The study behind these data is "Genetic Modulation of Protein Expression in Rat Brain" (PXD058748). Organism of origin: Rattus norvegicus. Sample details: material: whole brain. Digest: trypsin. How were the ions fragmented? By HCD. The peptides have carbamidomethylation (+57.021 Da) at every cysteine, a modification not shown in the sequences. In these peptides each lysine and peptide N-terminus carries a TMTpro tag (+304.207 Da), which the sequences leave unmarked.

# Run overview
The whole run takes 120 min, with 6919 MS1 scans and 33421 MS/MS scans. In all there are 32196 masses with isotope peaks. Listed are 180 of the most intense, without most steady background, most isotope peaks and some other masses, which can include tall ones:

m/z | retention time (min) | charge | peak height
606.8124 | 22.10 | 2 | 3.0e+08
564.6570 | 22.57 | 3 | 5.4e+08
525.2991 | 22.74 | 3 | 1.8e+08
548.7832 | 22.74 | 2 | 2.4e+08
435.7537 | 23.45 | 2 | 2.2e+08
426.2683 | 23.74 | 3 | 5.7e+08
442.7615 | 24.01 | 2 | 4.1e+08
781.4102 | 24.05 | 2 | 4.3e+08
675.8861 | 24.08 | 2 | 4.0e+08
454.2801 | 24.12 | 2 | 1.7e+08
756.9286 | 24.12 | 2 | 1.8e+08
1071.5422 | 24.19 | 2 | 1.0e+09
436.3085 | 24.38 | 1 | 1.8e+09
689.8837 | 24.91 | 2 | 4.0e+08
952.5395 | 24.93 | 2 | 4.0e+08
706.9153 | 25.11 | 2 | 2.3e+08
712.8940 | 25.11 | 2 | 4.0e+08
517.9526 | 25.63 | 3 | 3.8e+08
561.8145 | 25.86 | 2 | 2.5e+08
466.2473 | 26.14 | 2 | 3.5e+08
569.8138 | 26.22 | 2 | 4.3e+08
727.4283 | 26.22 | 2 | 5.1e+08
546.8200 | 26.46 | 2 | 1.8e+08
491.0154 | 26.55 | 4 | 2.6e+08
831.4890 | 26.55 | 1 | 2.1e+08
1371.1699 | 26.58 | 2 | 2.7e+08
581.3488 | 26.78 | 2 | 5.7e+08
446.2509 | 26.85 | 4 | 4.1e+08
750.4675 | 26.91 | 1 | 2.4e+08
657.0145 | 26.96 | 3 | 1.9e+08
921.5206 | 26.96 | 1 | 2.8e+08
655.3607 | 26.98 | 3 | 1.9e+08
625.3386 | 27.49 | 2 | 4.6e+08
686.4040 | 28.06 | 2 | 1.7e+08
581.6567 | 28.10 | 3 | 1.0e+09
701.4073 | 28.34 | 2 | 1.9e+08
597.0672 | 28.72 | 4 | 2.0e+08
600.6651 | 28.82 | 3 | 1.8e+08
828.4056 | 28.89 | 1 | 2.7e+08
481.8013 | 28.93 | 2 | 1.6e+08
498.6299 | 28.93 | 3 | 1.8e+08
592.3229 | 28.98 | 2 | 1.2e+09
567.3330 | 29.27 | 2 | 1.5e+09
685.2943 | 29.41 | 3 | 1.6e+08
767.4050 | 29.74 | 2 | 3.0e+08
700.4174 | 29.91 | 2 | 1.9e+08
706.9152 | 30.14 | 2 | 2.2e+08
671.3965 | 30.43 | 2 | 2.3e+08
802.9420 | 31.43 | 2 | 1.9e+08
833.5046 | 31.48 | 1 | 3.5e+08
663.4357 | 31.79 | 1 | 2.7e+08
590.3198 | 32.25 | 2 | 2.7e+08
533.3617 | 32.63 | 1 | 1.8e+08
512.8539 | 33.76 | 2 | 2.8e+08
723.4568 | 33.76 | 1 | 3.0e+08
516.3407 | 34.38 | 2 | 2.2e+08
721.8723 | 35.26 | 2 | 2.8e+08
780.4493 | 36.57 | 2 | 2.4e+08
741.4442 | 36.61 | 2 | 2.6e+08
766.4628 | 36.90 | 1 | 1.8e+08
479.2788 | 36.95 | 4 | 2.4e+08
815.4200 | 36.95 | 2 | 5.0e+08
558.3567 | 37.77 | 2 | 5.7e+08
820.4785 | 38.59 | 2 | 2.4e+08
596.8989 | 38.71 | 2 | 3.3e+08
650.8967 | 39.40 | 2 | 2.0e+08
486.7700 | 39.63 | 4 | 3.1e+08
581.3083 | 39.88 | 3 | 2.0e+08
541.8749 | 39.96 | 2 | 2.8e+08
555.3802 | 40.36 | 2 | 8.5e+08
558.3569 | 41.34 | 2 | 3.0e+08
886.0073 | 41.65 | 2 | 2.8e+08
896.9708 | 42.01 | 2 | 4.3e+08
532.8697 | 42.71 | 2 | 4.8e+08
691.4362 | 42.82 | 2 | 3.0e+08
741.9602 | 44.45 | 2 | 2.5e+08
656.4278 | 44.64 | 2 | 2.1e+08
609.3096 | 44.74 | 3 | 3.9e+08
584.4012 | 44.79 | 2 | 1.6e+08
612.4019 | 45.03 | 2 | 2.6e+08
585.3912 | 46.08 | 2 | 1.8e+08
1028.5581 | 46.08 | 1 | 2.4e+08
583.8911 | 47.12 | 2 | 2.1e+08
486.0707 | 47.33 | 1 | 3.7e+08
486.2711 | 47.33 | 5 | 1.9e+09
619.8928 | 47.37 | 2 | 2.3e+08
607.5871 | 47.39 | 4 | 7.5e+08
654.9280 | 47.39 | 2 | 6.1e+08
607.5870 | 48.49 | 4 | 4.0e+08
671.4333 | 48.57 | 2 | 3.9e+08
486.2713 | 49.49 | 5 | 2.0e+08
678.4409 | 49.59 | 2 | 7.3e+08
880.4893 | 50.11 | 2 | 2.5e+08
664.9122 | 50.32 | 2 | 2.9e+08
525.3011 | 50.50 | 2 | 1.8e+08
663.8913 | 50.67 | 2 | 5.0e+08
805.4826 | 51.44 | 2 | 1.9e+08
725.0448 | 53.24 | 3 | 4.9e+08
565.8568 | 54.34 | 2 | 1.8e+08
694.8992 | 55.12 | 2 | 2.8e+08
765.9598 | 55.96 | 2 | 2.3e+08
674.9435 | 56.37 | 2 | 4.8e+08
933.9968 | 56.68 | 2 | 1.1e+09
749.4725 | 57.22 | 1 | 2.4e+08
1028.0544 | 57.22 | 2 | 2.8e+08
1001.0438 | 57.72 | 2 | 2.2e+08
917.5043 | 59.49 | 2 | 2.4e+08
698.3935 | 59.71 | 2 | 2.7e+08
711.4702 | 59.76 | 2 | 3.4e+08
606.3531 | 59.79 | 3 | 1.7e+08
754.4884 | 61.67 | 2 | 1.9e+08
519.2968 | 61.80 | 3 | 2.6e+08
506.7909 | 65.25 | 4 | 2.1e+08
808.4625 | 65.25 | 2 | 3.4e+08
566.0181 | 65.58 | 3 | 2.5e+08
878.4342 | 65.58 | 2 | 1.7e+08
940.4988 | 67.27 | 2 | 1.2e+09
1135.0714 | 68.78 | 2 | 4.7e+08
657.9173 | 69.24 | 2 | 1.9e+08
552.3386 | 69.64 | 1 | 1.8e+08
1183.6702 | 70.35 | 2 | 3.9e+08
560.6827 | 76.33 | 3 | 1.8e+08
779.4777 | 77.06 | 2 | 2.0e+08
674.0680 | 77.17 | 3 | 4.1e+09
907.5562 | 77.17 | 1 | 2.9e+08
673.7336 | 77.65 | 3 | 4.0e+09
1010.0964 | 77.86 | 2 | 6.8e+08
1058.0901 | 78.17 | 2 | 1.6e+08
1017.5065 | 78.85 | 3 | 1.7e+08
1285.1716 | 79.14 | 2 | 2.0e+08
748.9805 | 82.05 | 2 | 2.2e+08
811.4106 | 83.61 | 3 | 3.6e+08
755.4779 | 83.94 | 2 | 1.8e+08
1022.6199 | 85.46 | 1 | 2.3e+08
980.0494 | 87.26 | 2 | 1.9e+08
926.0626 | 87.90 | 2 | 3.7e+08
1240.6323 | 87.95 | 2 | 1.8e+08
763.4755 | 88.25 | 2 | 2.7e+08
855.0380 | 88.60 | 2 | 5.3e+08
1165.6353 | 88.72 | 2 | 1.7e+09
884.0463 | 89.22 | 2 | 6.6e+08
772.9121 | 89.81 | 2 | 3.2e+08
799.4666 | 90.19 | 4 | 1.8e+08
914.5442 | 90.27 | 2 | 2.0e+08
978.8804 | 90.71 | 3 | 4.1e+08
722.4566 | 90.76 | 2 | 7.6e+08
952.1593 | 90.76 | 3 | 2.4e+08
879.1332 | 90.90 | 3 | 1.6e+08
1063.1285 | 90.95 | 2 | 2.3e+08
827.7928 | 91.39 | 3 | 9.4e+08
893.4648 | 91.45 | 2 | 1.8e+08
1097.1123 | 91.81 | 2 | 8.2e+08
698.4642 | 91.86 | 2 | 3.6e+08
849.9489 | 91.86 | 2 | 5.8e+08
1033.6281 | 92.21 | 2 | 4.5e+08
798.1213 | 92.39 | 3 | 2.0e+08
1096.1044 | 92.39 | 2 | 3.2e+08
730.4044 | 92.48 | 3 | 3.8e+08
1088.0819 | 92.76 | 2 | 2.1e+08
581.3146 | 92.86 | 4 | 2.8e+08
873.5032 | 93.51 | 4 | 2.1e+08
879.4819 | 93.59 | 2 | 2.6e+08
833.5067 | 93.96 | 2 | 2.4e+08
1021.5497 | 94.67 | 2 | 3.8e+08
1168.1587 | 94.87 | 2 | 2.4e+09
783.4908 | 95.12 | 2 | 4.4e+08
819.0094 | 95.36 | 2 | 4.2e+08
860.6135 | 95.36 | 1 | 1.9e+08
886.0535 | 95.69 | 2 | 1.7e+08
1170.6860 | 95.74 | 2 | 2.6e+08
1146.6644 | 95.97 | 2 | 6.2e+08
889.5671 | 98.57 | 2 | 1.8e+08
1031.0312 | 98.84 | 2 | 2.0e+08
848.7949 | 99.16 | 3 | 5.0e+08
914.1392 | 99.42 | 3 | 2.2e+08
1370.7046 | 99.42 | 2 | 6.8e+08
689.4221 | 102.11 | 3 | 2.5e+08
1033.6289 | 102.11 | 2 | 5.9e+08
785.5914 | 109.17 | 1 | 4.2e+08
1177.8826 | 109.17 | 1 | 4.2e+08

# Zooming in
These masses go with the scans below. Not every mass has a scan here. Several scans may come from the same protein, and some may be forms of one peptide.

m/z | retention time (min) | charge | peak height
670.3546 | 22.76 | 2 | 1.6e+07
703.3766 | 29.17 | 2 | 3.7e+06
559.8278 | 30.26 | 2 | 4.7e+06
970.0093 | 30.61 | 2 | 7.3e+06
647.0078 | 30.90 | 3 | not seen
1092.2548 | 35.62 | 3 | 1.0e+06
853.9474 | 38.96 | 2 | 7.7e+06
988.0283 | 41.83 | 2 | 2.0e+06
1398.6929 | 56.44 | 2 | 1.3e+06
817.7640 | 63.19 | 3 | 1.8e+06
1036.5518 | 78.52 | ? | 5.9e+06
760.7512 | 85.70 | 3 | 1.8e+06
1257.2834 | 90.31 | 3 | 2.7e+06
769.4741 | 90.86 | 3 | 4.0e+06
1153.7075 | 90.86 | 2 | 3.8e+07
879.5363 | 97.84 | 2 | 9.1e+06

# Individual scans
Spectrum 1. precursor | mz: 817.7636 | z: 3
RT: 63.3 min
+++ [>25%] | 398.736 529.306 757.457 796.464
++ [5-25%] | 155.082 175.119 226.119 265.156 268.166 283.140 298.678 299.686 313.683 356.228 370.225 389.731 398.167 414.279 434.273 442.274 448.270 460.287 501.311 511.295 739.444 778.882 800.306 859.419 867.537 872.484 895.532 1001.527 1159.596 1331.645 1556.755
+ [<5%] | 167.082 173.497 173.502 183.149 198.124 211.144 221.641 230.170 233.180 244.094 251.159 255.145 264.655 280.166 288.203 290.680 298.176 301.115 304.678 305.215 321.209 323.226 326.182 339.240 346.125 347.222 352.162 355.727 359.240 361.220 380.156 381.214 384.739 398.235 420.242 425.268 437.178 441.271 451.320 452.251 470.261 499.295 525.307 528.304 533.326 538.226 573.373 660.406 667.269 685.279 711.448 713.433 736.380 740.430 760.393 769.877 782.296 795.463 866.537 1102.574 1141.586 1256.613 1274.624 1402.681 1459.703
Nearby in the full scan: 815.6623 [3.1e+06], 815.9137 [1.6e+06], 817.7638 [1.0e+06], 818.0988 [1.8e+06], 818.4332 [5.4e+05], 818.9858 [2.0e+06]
Fragment annotation: 175.12 y1+ +R, 288.20 y2+ +L, 359.24 y3+ +A, 460.29 y4+ +T, 573.37 y5+ +L, 660.41 y6+ +S, 757.46 y7+ +P, 872.48 y8+ +D, 1001.53 y9+ +E, 1102.57 y10+ +T, 1159.60 y11+ +G, 1274.62 y12+ +D, 1331.65 y13+ +G, 1402.68 y14+ +A, 1459.70 y15+ +G, 1556.76 y16+ +P, 778.88 y16++, 442.27 b1+ +H, 221.64 b1++, 529.31 b2+ +S, 265.16 b2++, 313.68 b3++ +P, 739.44 b4+ +L, 370.23 b4++, 796.46 b5+ +G, 398.74 b5++, 895.53 b6+ +V, 448.27 b6++, 525.31 b8++ +PG, 740.43 y7-NH3+, 1141.59 y11-H2O+, 1256.61 y12-H2O+, 769.88 y16-H2O++, 511.30 b2-H2O+, 304.68 b3-H2O++, 361.22 b4-H2O++, 389.73 b5-H2O++, 414.28 a1+, 501.31 a2+, 711.45 a4+, 867.54 a6+, 155.08 int PG, 183.15 int PL-CO, 211.14 int PL, 226.12 int PGA, 244.09 int AGD, 268.17 int PLG, 280.17 int SPL-H2O, 283.14 int PGAG, 298.18 int SPL, 301.12 int GAGD, 346.13 int TED, 398.17 int PGAGD, 470.26 int PSLTA, 305.22 cleaved tag
Sequence: HSPLGVPGAGDGTEDPSLTALR
How sure: 0.99

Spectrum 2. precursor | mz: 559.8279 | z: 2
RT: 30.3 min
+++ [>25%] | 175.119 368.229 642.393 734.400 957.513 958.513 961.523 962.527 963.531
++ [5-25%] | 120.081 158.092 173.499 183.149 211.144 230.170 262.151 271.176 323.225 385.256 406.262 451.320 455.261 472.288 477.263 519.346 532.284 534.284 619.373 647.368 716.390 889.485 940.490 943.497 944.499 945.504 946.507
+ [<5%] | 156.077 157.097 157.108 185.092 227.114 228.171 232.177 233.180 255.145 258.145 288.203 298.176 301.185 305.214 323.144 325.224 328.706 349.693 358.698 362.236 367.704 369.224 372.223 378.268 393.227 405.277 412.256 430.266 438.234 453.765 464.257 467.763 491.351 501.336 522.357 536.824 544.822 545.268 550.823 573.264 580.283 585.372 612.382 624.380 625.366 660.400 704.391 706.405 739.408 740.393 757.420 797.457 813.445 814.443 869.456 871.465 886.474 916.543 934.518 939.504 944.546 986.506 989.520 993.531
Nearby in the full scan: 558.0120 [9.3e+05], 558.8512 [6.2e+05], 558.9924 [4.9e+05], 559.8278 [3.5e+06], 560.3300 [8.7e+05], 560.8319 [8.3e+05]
Fragment annotation: 175.12 y1+ +R, 288.20 y2+ +L, 385.26 y3+ +P, 472.29 y4+ +S, 585.37 y5+ +I, 642.39 y6+ +G, 757.42 y7+ +D, 362.24 b1+ +G, 477.26 b2+ +D, 534.28 b3+ +G, 647.37 b4+ +I, 734.40 b5+ +S, 944.55 b7+ +PL, 157.11 y1-H2O+, 158.09 y1-NH3+, 271.18 y2-NH3+, 368.23 y3-NH3+, 455.26 y4-NH3+, 624.38 y6-H2O+, 625.37 y6-NH3+, 739.41 y7-H2O+, 740.39 y7-NH3+, 716.39 b5-H2O+, 813.45 b6-H2O+, 619.37 a4+, 706.41 a5+, 916.54 a7+, 550.82 prec-H2O++, 157.10 int SP-CO, 183.15 int PL-CO, 185.09 int SP, 211.14 int PL, 258.15 int GIS, 298.18 int ISP, 305.21 cleaved tag
Sequence: GDGISPLR
How sure: 0.99

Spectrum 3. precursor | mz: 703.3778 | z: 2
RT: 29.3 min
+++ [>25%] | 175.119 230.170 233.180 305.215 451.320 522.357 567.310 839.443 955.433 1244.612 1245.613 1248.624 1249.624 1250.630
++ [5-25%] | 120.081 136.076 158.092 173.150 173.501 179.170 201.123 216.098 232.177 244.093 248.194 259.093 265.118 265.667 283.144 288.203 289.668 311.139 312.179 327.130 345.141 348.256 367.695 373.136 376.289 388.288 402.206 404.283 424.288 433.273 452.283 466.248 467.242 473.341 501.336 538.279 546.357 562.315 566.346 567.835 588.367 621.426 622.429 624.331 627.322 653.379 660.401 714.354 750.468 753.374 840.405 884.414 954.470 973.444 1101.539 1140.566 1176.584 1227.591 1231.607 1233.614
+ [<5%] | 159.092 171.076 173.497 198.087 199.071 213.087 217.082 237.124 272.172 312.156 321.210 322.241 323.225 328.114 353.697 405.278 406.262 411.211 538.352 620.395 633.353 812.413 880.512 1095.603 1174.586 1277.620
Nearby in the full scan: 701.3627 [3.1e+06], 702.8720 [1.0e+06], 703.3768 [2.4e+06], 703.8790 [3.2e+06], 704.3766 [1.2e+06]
Fragment annotation: 451.32 y1+ +K, 566.35 y2+ +D, 653.38 y3+ +S, 839.44 y5+ +GE, 954.47 y6+ +D, 452.28 b1+ +F, 567.31 b2+ +D, 624.33 b3+ +G, 753.37 b4+ +E, 840.41 b5+ +S, 955.43 b6+ +D, 424.29 a1+, 812.41 a5+, 120.08 F immonium, 305.22 cleaved tag
Sequence: FDGESDK
How sure: 0.99

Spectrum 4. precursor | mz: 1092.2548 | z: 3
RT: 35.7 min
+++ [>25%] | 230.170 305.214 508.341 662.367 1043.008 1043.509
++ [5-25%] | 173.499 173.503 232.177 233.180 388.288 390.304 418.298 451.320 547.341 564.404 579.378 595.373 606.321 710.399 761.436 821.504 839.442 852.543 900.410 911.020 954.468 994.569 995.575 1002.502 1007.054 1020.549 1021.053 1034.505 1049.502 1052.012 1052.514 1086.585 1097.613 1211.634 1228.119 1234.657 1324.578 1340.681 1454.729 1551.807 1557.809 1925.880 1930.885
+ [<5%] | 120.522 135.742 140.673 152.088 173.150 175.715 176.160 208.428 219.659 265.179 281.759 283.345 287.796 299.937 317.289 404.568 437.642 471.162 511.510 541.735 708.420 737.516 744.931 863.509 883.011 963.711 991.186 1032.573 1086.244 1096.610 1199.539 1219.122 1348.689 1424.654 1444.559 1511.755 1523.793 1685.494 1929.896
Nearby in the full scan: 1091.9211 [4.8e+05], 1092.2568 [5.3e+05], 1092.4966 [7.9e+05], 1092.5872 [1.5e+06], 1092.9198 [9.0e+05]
Fragment annotation: 451.32 y1+ +K, 508.34 y2+ +G, 579.38 y3+ +A, 708.42 y4+ +E, 821.50 y5+ +L, 1234.66 y9+, 911.02 y12++ +GPK, 1032.57 y14++ +EN, 737.52 b1+ +K, 852.54 b2+ +D, 1096.61 b4+ +ED, 1211.63 b5+ +D, 606.32 b5++, 1340.68 b6+ +E, 1454.73 b7+ +N, 1511.76 b8+ +G, 1021.05 b10++ +PK, 1348.69 b16++, 1219.12 b14-NH3++, 1086.24 prec-H2O+++, 1086.59 prec-NH3+++, 305.21 cleaved tag, 1097.61 b4+ iso1
Sequence: KDEDDENGPKPNSDLEAGK
How sure: 0.99

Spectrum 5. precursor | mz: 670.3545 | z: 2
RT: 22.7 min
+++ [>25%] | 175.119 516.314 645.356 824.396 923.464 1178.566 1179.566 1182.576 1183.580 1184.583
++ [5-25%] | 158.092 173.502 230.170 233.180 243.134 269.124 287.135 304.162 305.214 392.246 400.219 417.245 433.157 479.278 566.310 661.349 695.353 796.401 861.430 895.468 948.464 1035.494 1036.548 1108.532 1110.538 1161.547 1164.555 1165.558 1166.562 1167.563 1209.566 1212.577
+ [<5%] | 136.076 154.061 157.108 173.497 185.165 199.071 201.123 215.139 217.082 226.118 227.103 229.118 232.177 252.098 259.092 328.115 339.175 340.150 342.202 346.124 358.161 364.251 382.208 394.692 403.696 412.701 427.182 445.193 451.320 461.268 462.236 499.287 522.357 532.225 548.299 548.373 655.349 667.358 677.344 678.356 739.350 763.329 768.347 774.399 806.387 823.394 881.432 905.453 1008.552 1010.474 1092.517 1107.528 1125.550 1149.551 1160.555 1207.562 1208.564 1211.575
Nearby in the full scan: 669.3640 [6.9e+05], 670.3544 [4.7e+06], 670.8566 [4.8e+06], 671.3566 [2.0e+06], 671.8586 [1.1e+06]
Fragment annotation: 175.12 y1+ +R, 304.16 y2+ +E, 417.25 y3+ +L, 516.31 y4+ +V, 645.36 y5+ +E, 774.40 y6+ +E, 861.43 y7+ +S, 948.46 y8+ +S, 392.25 b1+ +S, 479.28 b2+ +S, 566.31 b3+ +S, 695.35 b4+ +E, 824.40 b5+ +E, 923.46 b6+ +V, 1036.55 b7+ +L, 157.11 y1-H2O+, 158.09 y1-NH3+, 287.14 y2-NH3+, 400.22 y3-NH3+, 499.29 y4-NH3+, 461.27 b2-H2O+, 548.30 b3-H2O+, 677.34 b4-H2O+, 806.39 b5-H2O+, 905.45 b6-H2O+, 364.25 a1+, 667.36 a4+, 796.40 a5+, 895.47 a6+, 1008.55 a7+, 661.35 prec-H2O++, 199.07 int SE-H2O, 201.12 int EV-CO, 215.14 int LE-CO, 217.08 int SE, 229.12 int EV, 243.13 int LE, 259.09 int EE, 328.12 int SEE-H2O, 340.15 int EEV-H2O, 342.20 int EVL, 346.12 int SEE, 358.16 int EEV, 433.16 int SSEE, 445.19 int SEEV, 305.21 cleaved tag
Sequence: SSSEEVLER
How sure: 0.99

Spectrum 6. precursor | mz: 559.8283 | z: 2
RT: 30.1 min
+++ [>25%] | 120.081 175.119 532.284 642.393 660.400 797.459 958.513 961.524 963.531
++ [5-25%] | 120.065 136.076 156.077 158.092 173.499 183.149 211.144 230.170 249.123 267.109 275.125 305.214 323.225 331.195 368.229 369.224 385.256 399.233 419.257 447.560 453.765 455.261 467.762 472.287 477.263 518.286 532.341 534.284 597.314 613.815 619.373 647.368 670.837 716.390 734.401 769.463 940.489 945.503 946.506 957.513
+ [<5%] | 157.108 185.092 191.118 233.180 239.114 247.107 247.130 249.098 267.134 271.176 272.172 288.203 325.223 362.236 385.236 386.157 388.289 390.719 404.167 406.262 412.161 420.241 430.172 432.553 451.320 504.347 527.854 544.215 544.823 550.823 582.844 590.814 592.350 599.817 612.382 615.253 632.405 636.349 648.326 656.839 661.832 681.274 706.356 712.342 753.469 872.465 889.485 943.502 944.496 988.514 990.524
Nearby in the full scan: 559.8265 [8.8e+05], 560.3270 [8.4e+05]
The same precursor as scan 2 and at about the same time. The peaks in common include scan 2's b3+, b4+, b5+, y1+, y2+, y3+, y4+ and y6+.
Fragment annotation: 175.12 y1+ +R, 288.20 y2+ +L, 385.26 y3+ +P, 472.29 y4+ +S, 642.39 y6+ +GI, 362.24 b1+ +G, 477.26 b2+ +D, 534.28 b3+ +G, 647.37 b4+ +I, 734.40 b5+ +S, 157.11 y1-H2O+, 158.09 y1-NH3+, 271.18 y2-NH3+, 368.23 y3-NH3+, 455.26 y4-NH3+, 716.39 b5-H2O+, 619.37 a4+, 550.82 prec-H2O++, 305.21 cleaved tag
Sequence: GDGISPLR
How sure: 0.99

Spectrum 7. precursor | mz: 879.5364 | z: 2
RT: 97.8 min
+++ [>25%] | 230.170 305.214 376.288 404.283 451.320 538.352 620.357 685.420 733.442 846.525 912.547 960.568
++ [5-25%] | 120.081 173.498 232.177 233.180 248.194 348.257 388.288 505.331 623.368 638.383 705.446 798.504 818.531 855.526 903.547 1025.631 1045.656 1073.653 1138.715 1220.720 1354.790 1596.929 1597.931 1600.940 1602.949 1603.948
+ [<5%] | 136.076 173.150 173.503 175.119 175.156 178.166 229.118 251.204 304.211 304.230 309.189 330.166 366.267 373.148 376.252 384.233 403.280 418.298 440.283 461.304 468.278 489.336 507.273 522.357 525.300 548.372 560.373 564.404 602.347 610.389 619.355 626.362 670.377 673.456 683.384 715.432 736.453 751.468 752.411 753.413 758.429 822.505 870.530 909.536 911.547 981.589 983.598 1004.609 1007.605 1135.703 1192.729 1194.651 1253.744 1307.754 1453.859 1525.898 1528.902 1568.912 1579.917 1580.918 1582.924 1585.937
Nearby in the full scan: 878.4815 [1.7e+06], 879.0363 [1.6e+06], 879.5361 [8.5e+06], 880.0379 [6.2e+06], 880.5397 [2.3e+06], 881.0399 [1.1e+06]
Fragment annotation: 451.32 y1+ +K, 538.35 y2+ +S, 685.42 y3+ +F, 798.50 y4+ +L, 855.53 y5+ +G, 912.55 y6+ +G, 1025.63 y7+ +L, 1138.72 y8+ +L, 1253.74 y9+ +D, 1354.79 y10+ +T, 404.28 b1+ +V, 505.33 b2+ +T, 620.36 b3+ +D, 733.44 b4+ +L, 846.53 b5+ +L, 903.55 b6+ +G, 960.57 b7+ +G, 1073.65 b8+ +L, 1220.72 b9+ +F, 1307.75 b10+ +S, 602.35 b3-H2O+, 715.43 b4-H2O+, 376.29 a1+, 705.45 a4+, 818.53 a5+, 1045.66 a8+, 1192.73 a9+, 870.53 prec-H2O++, 229.12 int DL, 330.17 int TDL, 120.08 F immonium, 305.21 cleaved tag
Sequence: VTDLLGGLFSK
How sure: 0.99

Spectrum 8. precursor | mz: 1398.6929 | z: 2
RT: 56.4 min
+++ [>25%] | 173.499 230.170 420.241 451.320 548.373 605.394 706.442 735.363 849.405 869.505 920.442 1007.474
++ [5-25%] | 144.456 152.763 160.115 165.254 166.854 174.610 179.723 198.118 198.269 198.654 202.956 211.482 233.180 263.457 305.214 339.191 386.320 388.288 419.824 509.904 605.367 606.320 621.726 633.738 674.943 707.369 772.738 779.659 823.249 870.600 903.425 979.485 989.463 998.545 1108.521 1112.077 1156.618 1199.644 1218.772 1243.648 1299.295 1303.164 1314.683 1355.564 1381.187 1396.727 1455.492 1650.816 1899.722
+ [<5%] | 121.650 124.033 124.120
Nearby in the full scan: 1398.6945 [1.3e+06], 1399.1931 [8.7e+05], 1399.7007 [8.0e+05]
Fragment annotation: 451.32 y1+ +K, 548.37 y2+ +P, 605.39 y3+ +G, 706.44 y4+ +T, 869.51 y5+ +Y, 998.55 y6+ +E, 1156.62 y8+ +GT, 1243.65 y9+ +S, 1314.68 y10+ +A, 420.24 b1+ +D, 606.32 b2+ +W, 735.36 b3+ +E, 849.41 b4+ +N, 920.44 b5+ +A, 1007.47 b6+ +S, 1108.52 b7+ +T, 1396.73 y11-NH3+, 989.46 b6-H2O+, 979.49 a6+, 305.21 cleaved tag
Sequence: DWENASTTSSVASGTEYTGPK
How sure: 0.99

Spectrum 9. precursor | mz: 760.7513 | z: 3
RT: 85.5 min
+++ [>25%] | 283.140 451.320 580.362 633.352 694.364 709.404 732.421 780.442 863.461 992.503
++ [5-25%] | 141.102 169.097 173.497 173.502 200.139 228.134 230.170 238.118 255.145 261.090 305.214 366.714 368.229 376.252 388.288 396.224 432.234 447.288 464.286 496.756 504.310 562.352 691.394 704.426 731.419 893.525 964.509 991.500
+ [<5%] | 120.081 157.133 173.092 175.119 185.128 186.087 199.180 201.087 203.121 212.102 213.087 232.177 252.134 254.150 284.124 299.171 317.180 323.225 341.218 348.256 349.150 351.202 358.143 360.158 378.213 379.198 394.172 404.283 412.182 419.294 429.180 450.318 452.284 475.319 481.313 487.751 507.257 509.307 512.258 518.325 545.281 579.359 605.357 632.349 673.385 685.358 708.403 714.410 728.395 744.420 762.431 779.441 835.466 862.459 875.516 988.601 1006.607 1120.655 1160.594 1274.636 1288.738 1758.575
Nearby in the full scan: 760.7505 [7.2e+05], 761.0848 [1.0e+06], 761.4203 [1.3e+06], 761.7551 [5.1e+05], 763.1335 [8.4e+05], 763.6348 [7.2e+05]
Fragment annotation: 451.32 y1+ +K, 580.36 y2+ +E, 709.40 y3+ +E, 780.44 y4+ +A, 893.53 y5+ +L, 1006.61 y6+ +L, 1120.66 y7+ +N, 1288.74 y9+ +PA, 376.25 b1+ +A, 447.29 b2+ +A, 504.31 b3+ +G, 633.35 b4+ +E, 732.42 b5+ +V, 863.46 b6+ +M, 992.50 b7+ +E, 1160.59 b9+ +PA, 1274.64 b10+ +N, 562.35 y2-H2O+, 691.39 y3-H2O+, 762.43 y4-H2O+, 875.52 y5-H2O+, 988.60 y6-H2O+, 714.41 b5-H2O+, 348.26 a1+, 419.29 a2+, 605.36 a4+, 704.43 a5+, 835.47 a6+, 964.51 a7+, 141.10 int PA-CO, 157.13 int LA-CO, 169.10 int PA, 173.09 int AE-CO, 185.13 int LA, 186.09 int AN, 200.14 int NL-CO, 201.09 int AE, 228.13 int NL, 261.09 int ME, 283.14 int PAN, 299.17 int ANL, 341.22 int NLL, 358.14 int MEP, 360.16 int EVM, 396.22 int PANL, 412.18 int EPAN, 429.18 int MEPA, 509.31 int PANLL, 305.21 cleaved tag
Sequence: AAGEVMEPANLLAEEK
How sure: 0.99

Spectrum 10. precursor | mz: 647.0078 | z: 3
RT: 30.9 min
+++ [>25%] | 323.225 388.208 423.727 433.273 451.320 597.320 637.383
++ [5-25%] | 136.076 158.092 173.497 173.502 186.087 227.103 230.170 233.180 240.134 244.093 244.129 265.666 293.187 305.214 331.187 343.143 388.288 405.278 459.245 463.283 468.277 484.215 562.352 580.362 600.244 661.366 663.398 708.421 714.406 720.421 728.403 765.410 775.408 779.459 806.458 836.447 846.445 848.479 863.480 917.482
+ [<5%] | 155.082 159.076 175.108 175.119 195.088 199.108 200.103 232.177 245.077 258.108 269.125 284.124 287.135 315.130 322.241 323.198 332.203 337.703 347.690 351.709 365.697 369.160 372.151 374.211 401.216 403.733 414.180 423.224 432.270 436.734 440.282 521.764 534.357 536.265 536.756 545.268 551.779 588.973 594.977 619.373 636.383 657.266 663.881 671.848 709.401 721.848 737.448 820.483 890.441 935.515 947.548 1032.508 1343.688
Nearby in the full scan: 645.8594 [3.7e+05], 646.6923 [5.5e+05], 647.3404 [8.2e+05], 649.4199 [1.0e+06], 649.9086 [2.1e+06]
Fragment annotation: 451.32 y1+ +K, 580.36 y2+ +E, 637.38 y3+ +G, 708.42 y4+ +A, 779.46 y5+ +A, 433.27 b1+ +Q, 661.37 b3+ +PM, 775.41 b4+ +N, 846.45 b5+ +A, 917.48 b6+ +A, 1032.51 b7+ +D, 562.35 y2-H2O+, 619.37 y3-H2O+, 405.28 a1+, 200.10 int GAA, 244.09 int ADG, 258.11 int AAD, 315.13 int AADG, 343.14 int PMN, 372.15 int NAAD, 414.18 int PMNA, 600.24 int PMNAAD, 305.21 cleaved tag
Sequence: QPMNAADGAAAGEK
How sure: 0.90

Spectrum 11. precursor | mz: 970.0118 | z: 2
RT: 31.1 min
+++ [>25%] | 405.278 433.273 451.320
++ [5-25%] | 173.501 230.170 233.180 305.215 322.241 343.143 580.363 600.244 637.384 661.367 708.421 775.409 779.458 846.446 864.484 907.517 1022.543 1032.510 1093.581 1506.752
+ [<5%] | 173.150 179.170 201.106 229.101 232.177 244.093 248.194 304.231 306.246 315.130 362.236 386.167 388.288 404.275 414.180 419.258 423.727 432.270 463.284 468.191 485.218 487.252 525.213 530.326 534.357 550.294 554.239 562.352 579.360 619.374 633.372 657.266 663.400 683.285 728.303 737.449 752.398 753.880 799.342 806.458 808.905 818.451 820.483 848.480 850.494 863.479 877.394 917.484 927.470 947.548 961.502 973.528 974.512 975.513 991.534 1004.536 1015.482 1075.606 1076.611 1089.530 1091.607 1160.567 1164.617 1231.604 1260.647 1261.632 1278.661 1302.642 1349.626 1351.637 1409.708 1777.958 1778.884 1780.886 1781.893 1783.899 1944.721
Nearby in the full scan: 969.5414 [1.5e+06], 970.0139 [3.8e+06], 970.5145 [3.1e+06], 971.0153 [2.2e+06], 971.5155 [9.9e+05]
The same neutral mass as scan 10, at another charge and at about the same time. Shared peaks include scan 10's b5+, b6+, b7+, y1+, y2+, y3+, y4+ and y5+.
Fragment annotation: 451.32 y1+ +K, 580.36 y2+ +E, 637.38 y3+ +G, 708.42 y4+ +A, 779.46 y5+ +A, 850.49 y6+ +A, 907.52 y7+ +G, 1022.54 y8+ +D, 1093.58 y9+ +A, 1164.62 y10+ +A, 1278.66 y11+ +N, 1409.71 y12+ +M, 1506.75 y13+ +P, 753.88 y13++, 433.27 b1+ +Q, 530.33 b2+ +P, 661.37 b3+ +M, 775.41 b4+ +N, 846.45 b5+ +A, 917.48 b6+ +A, 1032.51 b7+ +D, 1089.53 b8+ +G, 1160.57 b9+ +A, 1231.60 b10+ +A, 1302.64 b11+ +A, 562.35 y2-H2O+, 619.37 y3-H2O+, 1004.54 y8-H2O+, 1260.65 y11-H2O+, 1261.63 y11-NH3+, 1015.48 b7-NH3+, 405.28 a1+, 633.37 a3+, 818.45 a5+, 961.50 prec-NH3++, 201.11 int PM-CO, 229.10 int PM, 244.09 int ADG, 315.13 int AADG, 343.14 int PMN, 414.18 int PMNA, 485.22 int PMNAA, 600.24 int PMNAAD, 305.22 cleaved tag
Sequence: QPMNAADGAAAGEK
How sure: 0.99

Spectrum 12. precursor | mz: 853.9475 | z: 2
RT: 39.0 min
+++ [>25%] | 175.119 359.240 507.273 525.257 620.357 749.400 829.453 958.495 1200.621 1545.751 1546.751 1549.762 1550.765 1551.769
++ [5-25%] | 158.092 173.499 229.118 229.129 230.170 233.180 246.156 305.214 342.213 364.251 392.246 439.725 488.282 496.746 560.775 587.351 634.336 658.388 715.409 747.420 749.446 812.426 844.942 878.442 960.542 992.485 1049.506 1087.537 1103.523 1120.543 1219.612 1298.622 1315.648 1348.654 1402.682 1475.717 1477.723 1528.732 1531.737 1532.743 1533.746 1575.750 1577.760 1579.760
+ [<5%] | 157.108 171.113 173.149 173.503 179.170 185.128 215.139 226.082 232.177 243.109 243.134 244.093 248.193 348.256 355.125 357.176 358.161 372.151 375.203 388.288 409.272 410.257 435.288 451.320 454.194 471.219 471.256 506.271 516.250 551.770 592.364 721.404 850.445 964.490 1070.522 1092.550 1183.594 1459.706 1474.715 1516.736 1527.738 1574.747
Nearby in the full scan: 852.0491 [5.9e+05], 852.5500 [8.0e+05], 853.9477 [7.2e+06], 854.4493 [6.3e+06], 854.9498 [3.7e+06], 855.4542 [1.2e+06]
Fragment annotation: 175.12 y1+ +R, 246.16 y2+ +A, 359.24 y3+ +I, 488.28 y4+ +E, 587.35 y5+ +V, 658.39 y6+ +A, 715.41 y7+ +G, 829.45 y8+ +N, 958.50 y9+ +E, 1087.54 y10+ +E, 1200.62 y11+ +I, 1315.65 y12+ +D, 392.25 b1+ +S, 507.27 b2+ +D, 620.36 b3+ +I, 749.40 b4+ +E, 878.44 b5+ +E, 992.49 b6+ +N, 1049.51 b7+ +G, 1120.54 b8+ +A, 1219.61 b9+ +V, 1348.65 b10+ +E, 157.11 y1-H2O+, 158.09 y1-NH3+, 229.13 y2-NH3+, 342.21 y3-NH3+, 471.26 y4-NH3+, 812.43 y8-NH3+, 1183.59 y11-NH3+, 1298.62 y12-NH3+, 1103.52 b8-NH3+, 364.25 a1+, 592.36 a3+, 721.40 a4+, 850.45 a5+, 964.49 a6+, 1092.55 a8+, 844.94 prec-H2O++, 171.11 int AV, 185.13 int IA, 215.14 int IE-CO, 226.08 int EN-H2O, 229.12 int DI, 243.11 int NGA, 243.13 int IE, 244.09 int EN, 357.18 int GAVE, 358.16 int DIE, 372.15 int ENGA, 305.21 cleaved tag
Sequence: SDIEENGAVEIAR
How sure: 0.99

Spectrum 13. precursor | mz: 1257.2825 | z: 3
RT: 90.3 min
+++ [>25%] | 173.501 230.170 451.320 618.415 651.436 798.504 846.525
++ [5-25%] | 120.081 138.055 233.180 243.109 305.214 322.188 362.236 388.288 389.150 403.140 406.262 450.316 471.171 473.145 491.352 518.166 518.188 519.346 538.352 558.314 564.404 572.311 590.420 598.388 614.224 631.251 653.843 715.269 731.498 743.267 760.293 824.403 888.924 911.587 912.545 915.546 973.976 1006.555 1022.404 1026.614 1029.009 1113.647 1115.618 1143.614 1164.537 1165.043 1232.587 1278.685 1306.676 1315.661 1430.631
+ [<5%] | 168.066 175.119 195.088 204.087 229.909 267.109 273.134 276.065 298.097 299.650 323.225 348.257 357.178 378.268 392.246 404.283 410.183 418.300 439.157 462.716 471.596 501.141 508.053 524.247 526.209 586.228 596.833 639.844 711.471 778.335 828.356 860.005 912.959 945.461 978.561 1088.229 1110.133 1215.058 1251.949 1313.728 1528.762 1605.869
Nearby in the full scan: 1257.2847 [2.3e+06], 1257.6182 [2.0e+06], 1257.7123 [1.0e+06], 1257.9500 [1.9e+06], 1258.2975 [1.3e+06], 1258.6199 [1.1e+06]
Fragment annotation: 451.32 y1+ +K, 564.40 y2+ +I, 651.44 y3+ +S, 798.50 y4+ +F, 911.59 y5+ +I, 1026.61 y6+ +D, 1113.65 y7+ +S, 1313.73 y9+ +AE, 1232.59 y19++, 406.26 b1+ +T, 519.35 b2+ +L, 618.42 b3+ +V, 731.50 b4+ +L, 846.53 b5+ +D, 1006.56 b6+ +C, 1143.61 b7+ +H, 572.31 b7++, 1306.68 b8+ +Y, 653.84 b8++, 824.40 b11++ +PED, 888.92 b12++ +E, 945.46 b13++ +I, 973.98 b14++ +G, 1164.54 b17++ +HED, 378.27 a1+, 491.35 a2+, 590.42 a3+, 978.56 a6+, 1115.62 a7+, 1278.69 a8+, 195.09 int GH, 267.11 int HE, 276.07 int DC, 298.10 int CH, 389.15 int LDC, 439.16 int GHED, 471.17 int PEDE, 526.21 int LDCH, 120.08 F immonium, 305.21 cleaved tag, 1165.04 b17++ iso1
Sequence: TLVLDCHYPEDEIGHEDEAESDIFSIK
How sure: 0.99

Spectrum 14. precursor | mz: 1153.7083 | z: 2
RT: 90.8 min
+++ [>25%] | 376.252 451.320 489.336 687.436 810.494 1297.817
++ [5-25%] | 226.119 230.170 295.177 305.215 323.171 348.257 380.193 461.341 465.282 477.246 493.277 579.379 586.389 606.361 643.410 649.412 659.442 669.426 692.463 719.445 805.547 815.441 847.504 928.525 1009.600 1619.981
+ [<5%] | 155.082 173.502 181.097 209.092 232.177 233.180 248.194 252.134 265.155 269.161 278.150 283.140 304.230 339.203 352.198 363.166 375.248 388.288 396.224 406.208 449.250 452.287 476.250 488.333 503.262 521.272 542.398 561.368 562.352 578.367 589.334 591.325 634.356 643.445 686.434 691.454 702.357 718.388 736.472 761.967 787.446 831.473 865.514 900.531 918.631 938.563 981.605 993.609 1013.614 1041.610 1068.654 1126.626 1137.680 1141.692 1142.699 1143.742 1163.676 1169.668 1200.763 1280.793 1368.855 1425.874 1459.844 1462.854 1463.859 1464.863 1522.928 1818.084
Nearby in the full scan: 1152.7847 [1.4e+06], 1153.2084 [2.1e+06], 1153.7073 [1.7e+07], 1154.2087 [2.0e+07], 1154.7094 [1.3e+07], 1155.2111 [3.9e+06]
Fragment annotation: 451.32 y1+ +K, 579.38 y2+ +Q, 692.46 y3+ +L, 805.55 y4+ +I, 918.63 y5+ +I, 1143.74 y7+ +PQ, 1200.76 y8+ +G, 1297.82 y9+ +P, 649.41 y9++, 1368.86 y10+ +A, 1425.87 y11+ +G, 1522.93 y12+ +P, 761.97 y12++, 1619.98 y13+ +P, 810.49 y13++, 1818.08 y15+ +PT, 376.25 b1+ +A, 489.34 b2+ +L, 586.39 b3+ +P, 687.44 b4+ +T, 938.56 b7+ +PPG, 1009.60 b8+ +A, 1163.68 b10+ +PG, 561.37 y2-H2O+, 562.35 y2-NH3+, 1280.79 y9-NH3+, 900.53 y15-H2O++, 669.43 b4-H2O+, 348.26 a1+, 461.34 a2+, 659.44 a4+, 981.61 a8+, 155.08 int PG, 226.12 int PQ, 252.13 int PPG, 283.14 int GPQ, 323.17 int PPGA, 339.20 int PQI, 380.19 int PGPQ, 396.22 int GPQI, 452.29 int PQII, 477.25 int PPGAPG, 493.28 int PGPQI, 521.27 int PTPPGA, 606.36 int PGPQII, 305.22 cleaved tag
Sequence: ALPTPPGAPGPQIILQK
How sure: 0.99

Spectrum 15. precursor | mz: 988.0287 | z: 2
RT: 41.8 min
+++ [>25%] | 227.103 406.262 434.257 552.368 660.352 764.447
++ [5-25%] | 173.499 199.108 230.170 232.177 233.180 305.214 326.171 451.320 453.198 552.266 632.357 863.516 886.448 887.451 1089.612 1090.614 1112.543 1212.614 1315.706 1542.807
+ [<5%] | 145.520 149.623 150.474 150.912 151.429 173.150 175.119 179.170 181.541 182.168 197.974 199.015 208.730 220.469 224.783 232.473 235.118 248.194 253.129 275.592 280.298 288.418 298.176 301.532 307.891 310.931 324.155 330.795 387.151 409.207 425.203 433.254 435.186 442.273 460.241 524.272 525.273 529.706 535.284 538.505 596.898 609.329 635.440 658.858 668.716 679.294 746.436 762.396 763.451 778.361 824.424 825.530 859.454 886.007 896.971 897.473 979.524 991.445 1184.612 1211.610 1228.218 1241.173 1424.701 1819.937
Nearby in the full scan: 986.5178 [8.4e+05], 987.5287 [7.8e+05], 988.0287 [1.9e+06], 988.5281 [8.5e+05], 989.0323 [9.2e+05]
Fragment annotation: 451.32 y1+ +K, 552.37 y2+ +T, 764.45 y4+ +PD, 863.52 y5+ +V, 1089.61 y7+ +PE, 1315.71 y9+ +PE, 434.26 b1+ +E, 660.35 b3+ +PE, 886.45 b5+ +PE, 1112.54 b7+ +PE, 1211.61 b8+ +V, 746.44 y4-H2O+, 762.40 y11-H2O++, 406.26 a1+, 632.36 a3+, 979.52 prec-NH3++, 199.11 int PE-CO, 227.10 int PE, 324.16 int PEP, 326.17 int PEV, 453.20 int PEPE, 552.27 int PEPEV, 679.29 int PEPEPE, 305.21 cleaved tag, 1090.61 y7+ iso1, 1212.61 b8+ iso1
Sequence: EPEPEPEVPDTK
How sure: 0.99

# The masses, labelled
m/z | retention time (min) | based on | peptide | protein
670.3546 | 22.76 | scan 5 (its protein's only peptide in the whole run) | SSSEEVLER | Slc9a7 (rests on one peptide)
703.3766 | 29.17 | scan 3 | FDGESDK | Camsap2
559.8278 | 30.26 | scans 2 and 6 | GDGISPLR | Camsap2
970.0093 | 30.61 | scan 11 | QPMNAADGAAAGEK | Slc3a2
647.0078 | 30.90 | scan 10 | QPMNAADGAAAGEK | Slc3a2
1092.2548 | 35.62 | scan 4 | KDEDDENGPKPNSDLEAGK | Scn2a
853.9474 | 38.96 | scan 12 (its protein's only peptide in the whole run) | SDIEENGAVEIAR | Prkar2b (rests on one peptide)
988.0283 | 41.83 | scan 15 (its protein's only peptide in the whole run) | EPEPEPEVPDTK | Mrps5 (rests on one peptide)
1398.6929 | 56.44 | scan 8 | DWENASTTSSVASGTEYTGPK | Camsap2
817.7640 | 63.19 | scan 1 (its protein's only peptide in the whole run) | HSPLGVPGAGDGTEDPSLTALR | Palmd (rests on one peptide)
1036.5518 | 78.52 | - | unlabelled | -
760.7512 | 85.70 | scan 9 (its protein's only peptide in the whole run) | AAGEVMEPANLLAEEK | Atp6v1d (rests on one peptide)
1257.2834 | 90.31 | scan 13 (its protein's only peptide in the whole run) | TLVLDCHYPEDEIGHEDEAESDIFSIK | C1qbp (rests on one peptide)
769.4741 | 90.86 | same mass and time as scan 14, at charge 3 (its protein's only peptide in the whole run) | ALPTPPGAPGPQIILQK | Wipf3 (rests on one peptide)
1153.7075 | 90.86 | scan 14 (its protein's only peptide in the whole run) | ALPTPPGAPGPQIILQK | Wipf3 (rests on one peptide)
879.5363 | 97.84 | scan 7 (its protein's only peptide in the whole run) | VTDLLGGLFSK | Timm44 (rests on one peptide)

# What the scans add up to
- Scans 2, 3, 6 and 8: 3 peptides of Calmodulin-regulated spectrin-associated protein 2 (Camsap2, D4AEC2). These scans cover residues 789-796, 1125-1131 and 1312-1332 of its 1470 residues.